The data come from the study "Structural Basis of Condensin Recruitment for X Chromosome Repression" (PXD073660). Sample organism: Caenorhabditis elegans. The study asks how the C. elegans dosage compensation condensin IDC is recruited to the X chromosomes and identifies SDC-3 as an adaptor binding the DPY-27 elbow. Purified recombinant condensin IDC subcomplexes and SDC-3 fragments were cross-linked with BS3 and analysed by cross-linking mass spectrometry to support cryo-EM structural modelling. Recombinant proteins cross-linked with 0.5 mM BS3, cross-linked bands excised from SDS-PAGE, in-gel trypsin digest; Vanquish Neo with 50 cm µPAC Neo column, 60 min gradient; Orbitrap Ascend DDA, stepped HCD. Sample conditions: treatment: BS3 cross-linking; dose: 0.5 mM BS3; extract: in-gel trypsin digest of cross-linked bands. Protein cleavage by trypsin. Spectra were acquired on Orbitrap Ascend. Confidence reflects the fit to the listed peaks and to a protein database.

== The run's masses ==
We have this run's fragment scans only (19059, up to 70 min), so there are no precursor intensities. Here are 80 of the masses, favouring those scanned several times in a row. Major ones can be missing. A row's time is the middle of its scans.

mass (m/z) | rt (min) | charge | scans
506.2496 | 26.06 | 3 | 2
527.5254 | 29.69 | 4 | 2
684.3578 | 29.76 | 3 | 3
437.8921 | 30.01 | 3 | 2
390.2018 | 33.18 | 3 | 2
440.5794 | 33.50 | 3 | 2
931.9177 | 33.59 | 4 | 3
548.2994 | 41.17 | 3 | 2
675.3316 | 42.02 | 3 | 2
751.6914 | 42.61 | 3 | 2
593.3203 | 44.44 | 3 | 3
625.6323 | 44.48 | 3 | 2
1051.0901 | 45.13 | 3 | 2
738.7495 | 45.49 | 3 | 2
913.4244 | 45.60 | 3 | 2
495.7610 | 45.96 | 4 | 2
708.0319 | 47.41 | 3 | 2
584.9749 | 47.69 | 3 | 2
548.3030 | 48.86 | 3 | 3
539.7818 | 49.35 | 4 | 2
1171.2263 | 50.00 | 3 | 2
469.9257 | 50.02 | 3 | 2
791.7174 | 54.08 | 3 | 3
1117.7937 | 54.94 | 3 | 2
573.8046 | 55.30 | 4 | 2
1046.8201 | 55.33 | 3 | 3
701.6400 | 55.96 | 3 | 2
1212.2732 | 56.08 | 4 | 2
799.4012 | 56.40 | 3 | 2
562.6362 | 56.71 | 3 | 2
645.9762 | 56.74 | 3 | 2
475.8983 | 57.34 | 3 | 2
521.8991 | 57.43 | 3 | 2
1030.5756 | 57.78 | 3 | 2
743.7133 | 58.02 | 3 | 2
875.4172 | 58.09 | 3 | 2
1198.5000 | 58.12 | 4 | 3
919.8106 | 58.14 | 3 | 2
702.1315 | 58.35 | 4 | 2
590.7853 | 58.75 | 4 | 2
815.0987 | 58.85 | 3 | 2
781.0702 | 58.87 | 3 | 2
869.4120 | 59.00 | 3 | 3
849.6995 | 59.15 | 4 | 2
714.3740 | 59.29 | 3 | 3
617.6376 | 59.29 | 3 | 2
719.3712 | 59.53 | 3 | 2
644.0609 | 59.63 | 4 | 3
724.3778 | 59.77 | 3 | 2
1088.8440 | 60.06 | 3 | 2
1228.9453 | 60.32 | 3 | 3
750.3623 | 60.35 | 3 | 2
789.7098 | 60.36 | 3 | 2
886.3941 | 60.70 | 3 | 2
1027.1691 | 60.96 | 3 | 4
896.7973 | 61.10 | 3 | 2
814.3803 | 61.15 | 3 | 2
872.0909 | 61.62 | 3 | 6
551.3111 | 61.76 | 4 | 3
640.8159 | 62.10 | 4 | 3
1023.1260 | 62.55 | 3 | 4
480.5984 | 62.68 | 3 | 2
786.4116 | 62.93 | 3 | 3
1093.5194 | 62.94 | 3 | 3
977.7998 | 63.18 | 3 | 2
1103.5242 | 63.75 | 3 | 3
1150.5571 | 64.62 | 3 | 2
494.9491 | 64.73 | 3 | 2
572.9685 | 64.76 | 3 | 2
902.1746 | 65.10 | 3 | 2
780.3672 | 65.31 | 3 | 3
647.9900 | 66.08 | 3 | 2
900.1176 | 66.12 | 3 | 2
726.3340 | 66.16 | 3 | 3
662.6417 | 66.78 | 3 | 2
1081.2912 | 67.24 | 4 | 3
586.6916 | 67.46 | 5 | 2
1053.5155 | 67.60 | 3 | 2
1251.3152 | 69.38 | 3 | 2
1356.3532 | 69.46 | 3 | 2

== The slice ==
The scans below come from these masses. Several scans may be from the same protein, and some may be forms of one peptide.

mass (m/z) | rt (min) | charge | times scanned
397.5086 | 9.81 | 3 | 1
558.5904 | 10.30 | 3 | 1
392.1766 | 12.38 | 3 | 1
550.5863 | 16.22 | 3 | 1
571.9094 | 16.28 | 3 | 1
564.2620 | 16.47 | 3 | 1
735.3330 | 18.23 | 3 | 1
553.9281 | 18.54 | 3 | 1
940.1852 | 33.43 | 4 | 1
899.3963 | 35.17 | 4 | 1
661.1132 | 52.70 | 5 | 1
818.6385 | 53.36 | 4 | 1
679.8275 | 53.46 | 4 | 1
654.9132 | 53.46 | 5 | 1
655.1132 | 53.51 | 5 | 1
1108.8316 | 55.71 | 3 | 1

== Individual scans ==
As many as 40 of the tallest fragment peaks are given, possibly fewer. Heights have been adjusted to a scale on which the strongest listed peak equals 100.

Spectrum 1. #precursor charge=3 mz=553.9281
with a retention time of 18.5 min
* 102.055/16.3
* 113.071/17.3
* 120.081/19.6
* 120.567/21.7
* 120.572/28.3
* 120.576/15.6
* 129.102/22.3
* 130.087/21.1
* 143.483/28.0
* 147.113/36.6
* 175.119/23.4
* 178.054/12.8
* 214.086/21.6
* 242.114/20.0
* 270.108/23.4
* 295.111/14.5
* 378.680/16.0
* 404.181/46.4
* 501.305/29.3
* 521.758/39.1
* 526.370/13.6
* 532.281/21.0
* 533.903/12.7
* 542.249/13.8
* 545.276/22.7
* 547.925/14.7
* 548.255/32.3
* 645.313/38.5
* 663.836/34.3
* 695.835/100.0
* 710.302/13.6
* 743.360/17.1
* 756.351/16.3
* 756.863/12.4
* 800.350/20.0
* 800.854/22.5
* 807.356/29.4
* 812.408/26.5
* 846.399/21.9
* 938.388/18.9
Leading candidate: (+26.02)-NETGRPATPTM(+15.99)EADK
Estimated confidence: 40%
Assigned peaks: Imm-E at 102.055; a1 at 113.071; y1-H2O at 129.102; y1-NH3 at 130.087; y1 at 147.113; a2 at 242.114; b2 at 270.108; y7++ at 404.181; p-H2O+++ at 547.925; p-NH3+++ at 548.255; y12++ at 645.313; y13-CH4SO++ at 663.836; y13++ at 695.835; y6 at 710.302; y7-CH4SO at 743.360; y7 at 807.356

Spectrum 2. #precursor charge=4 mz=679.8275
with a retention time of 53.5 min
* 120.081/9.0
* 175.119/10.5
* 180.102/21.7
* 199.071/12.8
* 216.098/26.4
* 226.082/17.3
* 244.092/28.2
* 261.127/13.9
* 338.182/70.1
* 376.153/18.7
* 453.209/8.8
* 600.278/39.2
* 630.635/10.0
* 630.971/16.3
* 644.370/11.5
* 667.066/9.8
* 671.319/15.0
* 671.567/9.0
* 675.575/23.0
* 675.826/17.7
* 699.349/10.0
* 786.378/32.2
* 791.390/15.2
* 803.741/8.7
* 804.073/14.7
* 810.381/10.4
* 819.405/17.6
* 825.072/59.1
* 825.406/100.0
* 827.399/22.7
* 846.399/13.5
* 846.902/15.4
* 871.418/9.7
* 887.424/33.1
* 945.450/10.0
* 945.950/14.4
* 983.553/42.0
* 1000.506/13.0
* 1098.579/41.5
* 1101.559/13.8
Leading candidate: NETGRPATPTM(+15.99)EADKTLTSVFDYR
Estimated confidence: 99%
Assigned peaks: Imm-F at 120.081; y1 at 175.119; a2 at 216.098; b2-H2O at 226.082; b2 at 244.092; y2 at 338.182; y3 at 453.209; y4 at 600.278; y16+++ at 630.635; y16+++ isotope at 630.971; p-NH3++++ at 675.575; p-NH3++++ isotope at 675.826; y5 at 699.349; y6 at 786.378; y21+++ at 791.390; b8-NH3 at 810.381; y22+++ at 825.072; y22+++ isotope at 825.406; b8 at 827.399; y14++ at 846.399; y14++ isotope at 846.902; y7 at 887.424; y16++ at 945.450; y16++ isotope at 945.950; y8 at 1000.506; y9 at 1101.559

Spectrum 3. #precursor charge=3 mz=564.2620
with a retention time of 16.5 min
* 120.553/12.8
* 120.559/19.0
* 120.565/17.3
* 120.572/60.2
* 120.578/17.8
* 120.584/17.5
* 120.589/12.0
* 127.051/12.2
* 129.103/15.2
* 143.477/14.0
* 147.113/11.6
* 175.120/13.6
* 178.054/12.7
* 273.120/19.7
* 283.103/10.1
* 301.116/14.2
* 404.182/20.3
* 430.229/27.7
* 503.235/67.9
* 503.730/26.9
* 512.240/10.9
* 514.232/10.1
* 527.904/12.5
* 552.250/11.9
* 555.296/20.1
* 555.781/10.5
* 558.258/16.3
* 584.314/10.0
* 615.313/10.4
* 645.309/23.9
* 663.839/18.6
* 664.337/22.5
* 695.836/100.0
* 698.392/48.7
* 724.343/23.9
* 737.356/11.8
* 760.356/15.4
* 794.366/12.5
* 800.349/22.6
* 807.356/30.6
Leading candidate: (+57.02)-NETGRPATPTM(+15.99)EADK
Estimated confidence: 35%
Assigned peaks: y1-H2O at 129.103; y1 at 147.113; a2 at 273.120; b2-H2O at 283.103; b2 at 301.116; y7++ at 404.182; p-H2O+++ at 558.258; y12++ at 645.309; y13-CH4SO++ at 663.839; y13-CH4SO++ isotope at 664.337; y13++ at 695.836; y14++ at 760.356; y7 at 807.356

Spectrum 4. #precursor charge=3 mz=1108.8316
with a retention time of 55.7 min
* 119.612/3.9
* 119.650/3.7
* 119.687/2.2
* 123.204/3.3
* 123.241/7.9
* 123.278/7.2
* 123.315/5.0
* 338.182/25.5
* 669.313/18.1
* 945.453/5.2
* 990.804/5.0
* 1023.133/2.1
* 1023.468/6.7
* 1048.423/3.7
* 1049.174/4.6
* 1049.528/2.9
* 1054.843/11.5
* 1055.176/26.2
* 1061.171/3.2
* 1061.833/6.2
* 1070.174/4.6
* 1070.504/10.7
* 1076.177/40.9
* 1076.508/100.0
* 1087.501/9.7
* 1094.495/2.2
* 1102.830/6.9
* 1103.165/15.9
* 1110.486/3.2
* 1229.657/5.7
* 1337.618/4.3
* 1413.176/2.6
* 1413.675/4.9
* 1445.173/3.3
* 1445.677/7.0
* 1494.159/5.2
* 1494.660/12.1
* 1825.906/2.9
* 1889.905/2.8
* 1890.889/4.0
Leading candidate: AADDRNETGRPAT(+79.97)PTM(+15.99)EADKTLTSVFDYR
Estimated confidence: 45%
Lower-ranked matches: AADDRNET(+79.97)GRPATPTM(+15.99)EADKTLTSVFDYR, probability 5%
The site of the modification is ambiguous.
Assigned peaks (best match): y2 at 338.182; b13-H3PO4++ at 669.313; y16++ at 945.453; y26+++ at 1023.133; y26+++ isotope at 1023.468; b19++ at 1048.423; p-H3PO4+++ at 1076.177; p-H3PO4+++ isotope at 1076.508; p-CH4SO+++ at 1087.501; p-H2O+++ at 1102.830; p-NH3+++ at 1103.165; y10 at 1229.657; b13-H3PO4 at 1337.618; b27-H3PO4++ at 1445.173; b27-H3PO4++ isotope at 1445.677; b27++ at 1494.159; b27++ isotope at 1494.660; y16-CH4SO at 1825.906; y16 at 1889.905

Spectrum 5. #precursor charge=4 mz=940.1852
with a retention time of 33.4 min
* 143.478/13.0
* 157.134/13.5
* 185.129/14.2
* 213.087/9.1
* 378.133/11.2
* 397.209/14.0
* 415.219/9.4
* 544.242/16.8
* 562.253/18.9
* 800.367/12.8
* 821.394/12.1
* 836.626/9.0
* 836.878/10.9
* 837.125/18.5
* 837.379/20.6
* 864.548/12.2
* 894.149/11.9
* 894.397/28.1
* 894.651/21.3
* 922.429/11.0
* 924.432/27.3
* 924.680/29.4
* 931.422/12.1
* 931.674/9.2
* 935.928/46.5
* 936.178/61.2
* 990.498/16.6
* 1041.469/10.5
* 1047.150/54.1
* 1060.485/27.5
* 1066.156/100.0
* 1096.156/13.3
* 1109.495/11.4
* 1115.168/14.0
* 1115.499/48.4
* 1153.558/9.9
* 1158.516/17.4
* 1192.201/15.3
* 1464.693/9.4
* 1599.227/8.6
Leading candidate: ALTEM(+15.99)PD(+57.02)YQAADERPNNQPTTSTYGTANTENRK
Estimated confidence: 10%
Lower-ranked matches: ALTEM(+15.99)PDYQAAD(+57.02)ERPNNQPTTSTYGTANTENRK, probability 10%; ALTEM(+15.99)PDYQAADE(+57.02)RPNNQPTTSTYGTANTENRK, probability 10%
The site of the modification is ambiguous.
Assigned peaks (best match): a2 at 157.134; b2 at 185.129; int. TEM(+15.99) at 378.133; b4-H2O at 397.209; b4 at 415.219; b5-H2O at 544.242; b5 at 562.253; y31++++ at 894.149; y31++++ isotope at 894.397; y31++++ 2nd isotope at 894.651; p-NH3++++ at 935.928; p-NH3++++ isotope at 936.178; y9 at 990.498; y28+++ at 1066.156; y29+++ at 1115.168; y29+++ isotope at 1115.499; y10 at 1153.558; b20++ at 1158.516

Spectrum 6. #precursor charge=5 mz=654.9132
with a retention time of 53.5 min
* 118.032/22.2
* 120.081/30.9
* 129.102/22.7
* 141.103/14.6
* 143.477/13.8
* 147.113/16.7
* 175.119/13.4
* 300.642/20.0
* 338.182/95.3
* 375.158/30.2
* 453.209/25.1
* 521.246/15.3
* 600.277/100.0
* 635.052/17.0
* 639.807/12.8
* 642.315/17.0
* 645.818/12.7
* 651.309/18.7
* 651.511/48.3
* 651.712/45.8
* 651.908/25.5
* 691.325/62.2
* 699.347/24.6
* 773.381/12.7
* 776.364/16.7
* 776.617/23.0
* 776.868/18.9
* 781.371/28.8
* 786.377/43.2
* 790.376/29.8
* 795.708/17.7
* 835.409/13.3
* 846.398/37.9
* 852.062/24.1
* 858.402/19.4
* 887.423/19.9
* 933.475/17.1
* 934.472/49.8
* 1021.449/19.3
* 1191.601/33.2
Leading candidate: (+26.02)-AADDRNETGRPATPTM(+15.99)EADKTLTSVFDYR
Estimated confidence: 30%
Assigned peaks: Imm-F at 120.081; a2 at 141.103; y1 at 175.119; y4++ at 300.642; y2 at 338.182; y3 at 453.209; y4 at 600.277; p-H2O^5 at 651.309; p-NH3^5 at 651.511; p-NH3^5 isotope at 651.712; p-NH3^5 2nd isotope at 651.908; b13++ at 691.325; y5 at 699.347; b15-H2O++ at 781.371; y6 at 786.377; b15++ at 790.376; y14++ at 846.398; y7 at 887.423; b19++ at 1021.449

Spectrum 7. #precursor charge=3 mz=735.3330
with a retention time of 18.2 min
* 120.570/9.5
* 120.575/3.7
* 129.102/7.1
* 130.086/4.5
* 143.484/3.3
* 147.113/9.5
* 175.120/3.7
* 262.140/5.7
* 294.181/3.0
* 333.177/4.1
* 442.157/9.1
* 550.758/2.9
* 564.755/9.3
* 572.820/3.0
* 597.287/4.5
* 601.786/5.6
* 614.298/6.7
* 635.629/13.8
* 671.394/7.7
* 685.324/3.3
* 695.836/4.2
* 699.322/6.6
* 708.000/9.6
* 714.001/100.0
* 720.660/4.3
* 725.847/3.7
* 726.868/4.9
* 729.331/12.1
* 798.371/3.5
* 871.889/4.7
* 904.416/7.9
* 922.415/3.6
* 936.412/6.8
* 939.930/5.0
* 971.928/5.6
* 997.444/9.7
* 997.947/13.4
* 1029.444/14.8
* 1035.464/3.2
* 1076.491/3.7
Leading candidate: (+42.01)-AADDRNETGRPATPTM(+15.99)EADK
Estimated confidence: 25%
Assigned peaks: y1-H2O at 129.102; y1-NH3 at 130.086; y1 at 147.113; y2 at 262.140; y3 at 333.177; b10++ at 564.755; y17+++ at 635.629; y13++ at 695.836; b13++ at 699.322; p-CH4SO+++ at 714.001; p-H2O+++ at 729.331; b15++ at 798.371; b16++ at 871.889; b17++ at 936.412; b18++ at 971.928; b19++ at 1029.444; y10 at 1076.491

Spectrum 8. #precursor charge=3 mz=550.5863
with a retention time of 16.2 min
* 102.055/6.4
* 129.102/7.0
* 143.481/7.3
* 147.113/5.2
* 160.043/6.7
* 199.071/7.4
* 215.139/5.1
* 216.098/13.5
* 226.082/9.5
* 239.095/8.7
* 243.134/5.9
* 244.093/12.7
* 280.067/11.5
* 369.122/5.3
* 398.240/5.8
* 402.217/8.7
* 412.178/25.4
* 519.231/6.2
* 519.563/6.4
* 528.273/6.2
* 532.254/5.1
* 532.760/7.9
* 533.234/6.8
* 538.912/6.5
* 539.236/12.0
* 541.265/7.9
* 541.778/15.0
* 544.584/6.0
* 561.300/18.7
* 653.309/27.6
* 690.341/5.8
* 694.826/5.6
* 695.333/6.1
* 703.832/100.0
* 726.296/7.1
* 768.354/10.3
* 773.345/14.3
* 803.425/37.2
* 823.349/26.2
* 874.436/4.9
Leading candidate: NETGRPATPTM(+31.99)EADK
Estimated confidence: 35%
Assigned peaks: Imm-E at 102.055; y1-H2O at 129.102; y1 at 147.113; a2 at 216.098; b2-H2O at 226.082; b2 at 244.093; y7++ at 412.178; p-H2O+++ at 544.584; y12++ at 653.309; y13-H2O++ at 694.826; y13-H2O++ isotope at 695.333; y13++ at 703.832; y6 at 726.296; y14++ at 768.354; y7 at 823.349

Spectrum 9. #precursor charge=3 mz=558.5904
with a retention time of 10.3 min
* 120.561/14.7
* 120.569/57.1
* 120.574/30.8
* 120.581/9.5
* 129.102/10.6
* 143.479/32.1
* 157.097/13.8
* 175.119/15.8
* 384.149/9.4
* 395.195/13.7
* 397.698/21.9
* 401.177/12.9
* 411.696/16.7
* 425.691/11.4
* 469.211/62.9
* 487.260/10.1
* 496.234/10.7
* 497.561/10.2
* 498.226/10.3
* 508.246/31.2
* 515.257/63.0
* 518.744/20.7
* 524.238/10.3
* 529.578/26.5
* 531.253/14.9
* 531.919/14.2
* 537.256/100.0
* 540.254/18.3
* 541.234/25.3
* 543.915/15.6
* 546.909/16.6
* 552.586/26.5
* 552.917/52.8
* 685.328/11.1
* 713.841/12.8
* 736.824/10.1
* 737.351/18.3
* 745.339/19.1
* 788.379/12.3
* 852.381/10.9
Leading candidate: SPNK(+57.02)SNHDVNETM(+15.99)K
Estimated confidence: 55%
Lower-ranked matches: SPNKSNH(+57.02)DVNETM(+15.99)K, probability 5%; (+57.02)-SPNKSNHDVNETM(+15.99)K, probability 5%
The site of the modification is ambiguous.
Assigned peaks (best match): y1-H2O at 129.102; a2 at 157.097; y3 at 395.195; b7++ at 411.696; b8++ at 469.211; b9++ at 518.744; y4 at 524.238; y13+++ at 529.578; p-CH4SO+++ at 537.256; p-H2O+++ at 552.586; p-NH3+++ at 552.917; b6 at 685.328; y12-NH3++ at 736.824; y6 at 737.351; y12++ at 745.339; y7-CH4SO at 788.379; y7 at 852.381

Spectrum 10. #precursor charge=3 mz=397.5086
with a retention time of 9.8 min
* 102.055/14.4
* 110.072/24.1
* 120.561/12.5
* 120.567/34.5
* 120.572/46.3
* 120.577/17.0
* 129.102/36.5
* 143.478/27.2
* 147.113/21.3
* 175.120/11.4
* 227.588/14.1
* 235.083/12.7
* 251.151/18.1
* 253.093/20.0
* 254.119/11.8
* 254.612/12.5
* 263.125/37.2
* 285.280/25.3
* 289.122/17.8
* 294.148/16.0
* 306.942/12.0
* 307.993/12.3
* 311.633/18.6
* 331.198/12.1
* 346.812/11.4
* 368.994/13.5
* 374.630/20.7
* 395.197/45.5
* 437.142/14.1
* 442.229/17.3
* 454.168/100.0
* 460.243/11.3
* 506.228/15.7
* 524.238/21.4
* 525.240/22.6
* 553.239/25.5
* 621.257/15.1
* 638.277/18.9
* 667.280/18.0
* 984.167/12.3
Leading candidate: SNHDVNETM(+15.99)K
Estimated confidence: 99%
Assigned peaks: Imm-E at 102.055; Imm-H at 110.072; y1-H2O at 129.102; y1 at 147.113; b4++ at 227.588; int. HD at 253.093; y2 at 294.148; y3-CH4SO at 331.198; y3 at 395.197; b4-NH3 at 437.142; b4 at 454.168; y4-CH4SO at 460.243; y4-H2O at 506.228; y4 at 524.238; a5 at 525.240; b5 at 553.239; y5-NH3 at 621.257; y5 at 638.277; b6 at 667.280

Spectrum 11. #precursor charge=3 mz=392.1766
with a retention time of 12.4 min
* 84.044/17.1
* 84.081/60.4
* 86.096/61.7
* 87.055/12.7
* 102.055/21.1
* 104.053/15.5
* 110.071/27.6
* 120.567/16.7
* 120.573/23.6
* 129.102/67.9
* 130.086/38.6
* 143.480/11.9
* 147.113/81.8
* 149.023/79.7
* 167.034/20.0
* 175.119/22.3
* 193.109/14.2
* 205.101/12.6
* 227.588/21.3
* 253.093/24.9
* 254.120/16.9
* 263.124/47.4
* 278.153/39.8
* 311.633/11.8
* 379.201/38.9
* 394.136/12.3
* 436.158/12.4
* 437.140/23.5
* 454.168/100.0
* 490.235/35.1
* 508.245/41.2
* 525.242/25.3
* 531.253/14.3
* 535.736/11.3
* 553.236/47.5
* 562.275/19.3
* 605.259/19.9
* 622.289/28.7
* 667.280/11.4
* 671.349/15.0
Against scan 10, this peptide measures about 16.00 Da lighter. Shared peaks include that scan's b4, b4++, b5, b6 and y1. Shifted by that mass: scan 10's y2 to 278.153, y3 to 379.201, y4 to 508.245, y5 to 622.289.
Leading candidate: SNHDVNETMK
Estimated confidence: 99%
Assigned peaks: Imm-E-H2O at 84.044; Imm-K-NH3 at 84.081; Imm-N at 87.055; Imm-E at 102.055; Imm-M at 104.053; Imm-H at 110.071; y1-H2O at 129.102; y1-NH3 at 130.086; y1 at 147.113; b4++ at 227.588; int. HD at 253.093; y2 at 278.153; y3 at 379.201; b4-H2O at 436.158; b4-NH3 at 437.140; b4 at 454.168; y4-H2O at 490.235; y4 at 508.245; a5 at 525.242; y9-NH3++ at 535.736; b5 at 553.236; y5-NH3 at 605.259; y5 at 622.289; b6 at 667.280

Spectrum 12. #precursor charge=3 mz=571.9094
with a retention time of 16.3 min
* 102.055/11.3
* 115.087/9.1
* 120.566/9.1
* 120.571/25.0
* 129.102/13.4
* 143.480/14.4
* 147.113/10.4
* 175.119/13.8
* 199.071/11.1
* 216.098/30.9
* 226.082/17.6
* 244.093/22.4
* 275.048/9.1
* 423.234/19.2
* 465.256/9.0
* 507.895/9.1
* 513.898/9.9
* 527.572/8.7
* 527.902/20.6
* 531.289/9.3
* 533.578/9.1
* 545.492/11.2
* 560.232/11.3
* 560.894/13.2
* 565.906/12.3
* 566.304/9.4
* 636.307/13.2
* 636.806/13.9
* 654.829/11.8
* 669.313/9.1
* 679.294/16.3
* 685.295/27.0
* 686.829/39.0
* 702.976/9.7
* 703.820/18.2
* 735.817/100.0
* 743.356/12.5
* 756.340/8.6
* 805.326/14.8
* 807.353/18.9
Leading candidate: NETGRPAT(+79.97)PTM(+15.99)EADK
Estimated confidence: 80%
Assigned peaks: Imm-E at 102.055; y1-H2O at 129.102; y1 at 147.113; a2 at 216.098; b2-H2O at 226.082; b2 at 244.093; p-H2O+++ at 565.906; y12-H3PO4++ at 636.307; y12-H3PO4++ isotope at 636.806; y12++ at 685.295; y13-H3PO4++ at 686.829; y13-CH4SO++ at 703.820; y13++ at 735.817; y7-CH4SO at 743.356; y7 at 807.353

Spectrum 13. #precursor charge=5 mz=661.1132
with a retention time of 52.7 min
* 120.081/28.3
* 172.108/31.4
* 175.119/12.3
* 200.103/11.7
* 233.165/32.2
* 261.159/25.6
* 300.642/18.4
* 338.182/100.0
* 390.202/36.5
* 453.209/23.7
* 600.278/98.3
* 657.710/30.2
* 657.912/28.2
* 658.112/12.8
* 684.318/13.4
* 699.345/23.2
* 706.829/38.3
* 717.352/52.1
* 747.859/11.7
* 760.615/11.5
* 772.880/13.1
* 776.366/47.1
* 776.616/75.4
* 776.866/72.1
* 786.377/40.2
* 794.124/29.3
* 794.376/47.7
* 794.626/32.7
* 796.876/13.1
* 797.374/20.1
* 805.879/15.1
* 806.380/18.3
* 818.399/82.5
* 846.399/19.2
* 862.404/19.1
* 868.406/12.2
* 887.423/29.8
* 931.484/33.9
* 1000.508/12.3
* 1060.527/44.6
Leading candidate: (+57.02)-AADDRNETGRPATPTM(+15.99)EADKTLTSVFDYR
Estimated confidence: 35%
Assigned peaks: Imm-F at 120.081; a2 at 172.108; y1 at 175.119; b2 at 200.103; y4++ at 300.642; y2 at 338.182; y3 at 453.209; y4 at 600.278; p-NH3^5 at 657.710; p-NH3^5 isotope at 657.912; p-NH3^5 2nd isotope at 658.112; y5 at 699.345; b13++ at 706.829; y13++ at 772.880; y6 at 786.377; b15-H2O++ at 796.876; b15-H2O++ isotope at 797.374; b15++ at 805.879; b15++ isotope at 806.380; y14++ at 846.399; b24+++ at 868.406; y7 at 887.423; y8 at 1000.508

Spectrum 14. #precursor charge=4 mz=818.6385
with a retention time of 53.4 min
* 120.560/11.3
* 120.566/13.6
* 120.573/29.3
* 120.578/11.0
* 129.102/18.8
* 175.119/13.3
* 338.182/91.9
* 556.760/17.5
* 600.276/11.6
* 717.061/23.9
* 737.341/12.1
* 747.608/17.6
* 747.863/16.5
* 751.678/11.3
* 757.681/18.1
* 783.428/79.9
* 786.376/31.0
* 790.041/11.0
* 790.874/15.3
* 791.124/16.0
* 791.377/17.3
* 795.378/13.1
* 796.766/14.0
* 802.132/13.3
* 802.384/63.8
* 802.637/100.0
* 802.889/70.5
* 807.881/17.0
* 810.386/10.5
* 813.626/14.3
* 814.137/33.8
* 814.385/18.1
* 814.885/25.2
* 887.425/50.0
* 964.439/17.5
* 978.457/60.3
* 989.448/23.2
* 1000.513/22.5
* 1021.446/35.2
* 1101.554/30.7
Leading candidate: unknown

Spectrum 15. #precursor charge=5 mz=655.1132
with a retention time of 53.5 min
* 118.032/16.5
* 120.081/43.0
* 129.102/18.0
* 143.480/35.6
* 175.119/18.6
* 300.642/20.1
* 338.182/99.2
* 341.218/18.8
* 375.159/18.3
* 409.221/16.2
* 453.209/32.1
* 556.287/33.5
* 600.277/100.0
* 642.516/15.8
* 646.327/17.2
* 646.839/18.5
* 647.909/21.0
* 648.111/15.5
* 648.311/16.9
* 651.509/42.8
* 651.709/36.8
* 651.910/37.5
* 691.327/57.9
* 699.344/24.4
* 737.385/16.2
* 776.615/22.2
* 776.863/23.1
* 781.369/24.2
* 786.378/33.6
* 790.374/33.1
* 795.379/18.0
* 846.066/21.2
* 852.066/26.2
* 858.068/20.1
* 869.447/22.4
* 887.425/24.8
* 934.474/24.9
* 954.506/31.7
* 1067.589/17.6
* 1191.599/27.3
Leading candidate: (+43.01)-AADDRNETGRPATPTMEADKTLTSVFDYR
Estimated confidence: 30%
Lower-ranked matches: AADDRNETGRPATPTMEADK(+43.01)TLTSVFDYR, probability 5%
The site of the modification is ambiguous.
Assigned peaks (best match): Imm-F at 120.081; y1 at 175.119; y4++ at 300.642; y2 at 338.182; y3 at 453.209; y4 at 600.277; p-H2O^5 at 651.509; p-NH3^5 at 651.709; p-NH3^5 isotope at 651.910; y5 at 699.344; y6 at 786.378; y7 at 887.425

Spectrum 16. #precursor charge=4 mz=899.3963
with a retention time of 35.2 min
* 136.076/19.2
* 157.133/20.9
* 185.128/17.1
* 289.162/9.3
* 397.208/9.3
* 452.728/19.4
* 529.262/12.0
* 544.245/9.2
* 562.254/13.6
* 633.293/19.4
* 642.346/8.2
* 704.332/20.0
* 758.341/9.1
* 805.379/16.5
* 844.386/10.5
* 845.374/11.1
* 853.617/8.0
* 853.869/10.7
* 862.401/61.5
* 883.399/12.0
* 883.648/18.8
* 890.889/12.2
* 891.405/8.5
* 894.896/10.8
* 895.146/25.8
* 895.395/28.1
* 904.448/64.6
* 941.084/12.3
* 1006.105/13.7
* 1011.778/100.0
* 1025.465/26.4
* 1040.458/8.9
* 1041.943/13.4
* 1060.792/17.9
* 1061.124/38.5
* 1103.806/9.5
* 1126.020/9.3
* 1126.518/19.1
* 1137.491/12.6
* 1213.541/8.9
Leading candidate: ALTEM(+15.99)PDYQAADERPNNQPTTSTYGTANTENR + a sodium ion in place of a proton (+21.982 Da) (site open)
Estimated confidence: 40%
Assigned peaks: Imm-Y at 136.076; a2 at 157.133; b2 at 185.128; y2 at 289.162; b4-H2O at 397.208; b5-H2O at 544.245; b5 at 562.254; y5 at 633.293; y6 at 704.332; y7 at 805.379; y8-H2O at 844.386; y8-NH3 at 845.374; y8 at 862.401; p-CH4SO++++ at 883.399; p-CH4SO++++ isotope at 883.648; p-H2O++++ at 894.896; p-NH3++++ at 895.146; p-NH3++++ isotope at 895.395; y27+++ at 1011.778; y9 at 1025.465; b18++ at 1041.943; y28+++ at 1060.792; y28+++ isotope at 1061.124; y29+++ at 1103.806; y20++ at 1126.020; y10 at 1126.518; y30+++ at 1137.491; y11 at 1213.541

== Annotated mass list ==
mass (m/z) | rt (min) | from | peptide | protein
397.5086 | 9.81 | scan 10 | SNHDVNETM(+15.99)K | dpy-26
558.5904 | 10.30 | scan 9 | SPNK(+57.02)SNHDVNETM(+15.99)K (uncertain) | dpy-26, if the peptide is right
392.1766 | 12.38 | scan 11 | SNHDVNETMK | dpy-26
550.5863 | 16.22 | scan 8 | NETGRPATPTM(+31.99)EADK (only a guess) | dpy-26, if the peptide is right
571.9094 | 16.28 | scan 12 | NETGRPAT(+79.97)PTM(+15.99)EADK (uncertain) | dpy-26, if the peptide is right
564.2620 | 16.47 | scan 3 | (+57.02)-NETGRPATPTM(+15.99)EADK (only a guess) | dpy-26, if the peptide is right
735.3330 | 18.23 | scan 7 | (+42.01)-AADDRNETGRPATPTM(+15.99)EADK (only a guess) | dpy-26, if the peptide is right
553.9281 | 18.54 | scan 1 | (+26.02)-NETGRPATPTM(+15.99)EADK (only a guess) | dpy-26, if the peptide is right
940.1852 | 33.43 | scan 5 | ALTEM(+15.99)PD(+57.02)YQAADERPNNQPTTSTYGTANTENRK (only a guess) | dpy-26, if the peptide is right
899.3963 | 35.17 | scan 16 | ALTEM(+15.99)PDYQAADERPNNQPTTSTYGTANTENR plus a sodium ion in place of a proton (+21.982 Da), site not determined (only a guess) | dpy-26, if the peptide is right
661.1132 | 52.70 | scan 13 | (+57.02)-AADDRNETGRPATPTM(+15.99)EADKTLTSVFDYR (only a guess) | dpy-26, if the peptide is right
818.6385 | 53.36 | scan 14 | unassigned | -
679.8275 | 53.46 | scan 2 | NETGRPATPTM(+15.99)EADKTLTSVFDYR | dpy-26
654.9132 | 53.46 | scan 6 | (+26.02)-AADDRNETGRPATPTM(+15.99)EADKTLTSVFDYR (only a guess) | dpy-26, if the peptide is right
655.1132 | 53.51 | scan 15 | (+43.01)-AADDRNETGRPATPTMEADKTLTSVFDYR (only a guess) | dpy-26, if the peptide is right
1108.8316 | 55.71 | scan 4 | AADDRNETGRPAT(+79.97)PTM(+15.99)EADKTLTSVFDYR (only a guess) | dpy-26, if the peptide is right

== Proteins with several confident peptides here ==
- Scans 2, 10 and 11: 2 peptides of Condensin complex subunit dpy-26 (dpy-26, G5EGE9). These scans cover residues 1053-1076 and 1081-1090 of its 1263 residues. Scans 1, 3, 4, 5, 6, 7, 8, 9, 12, 13, 15 and 16 may belong here too.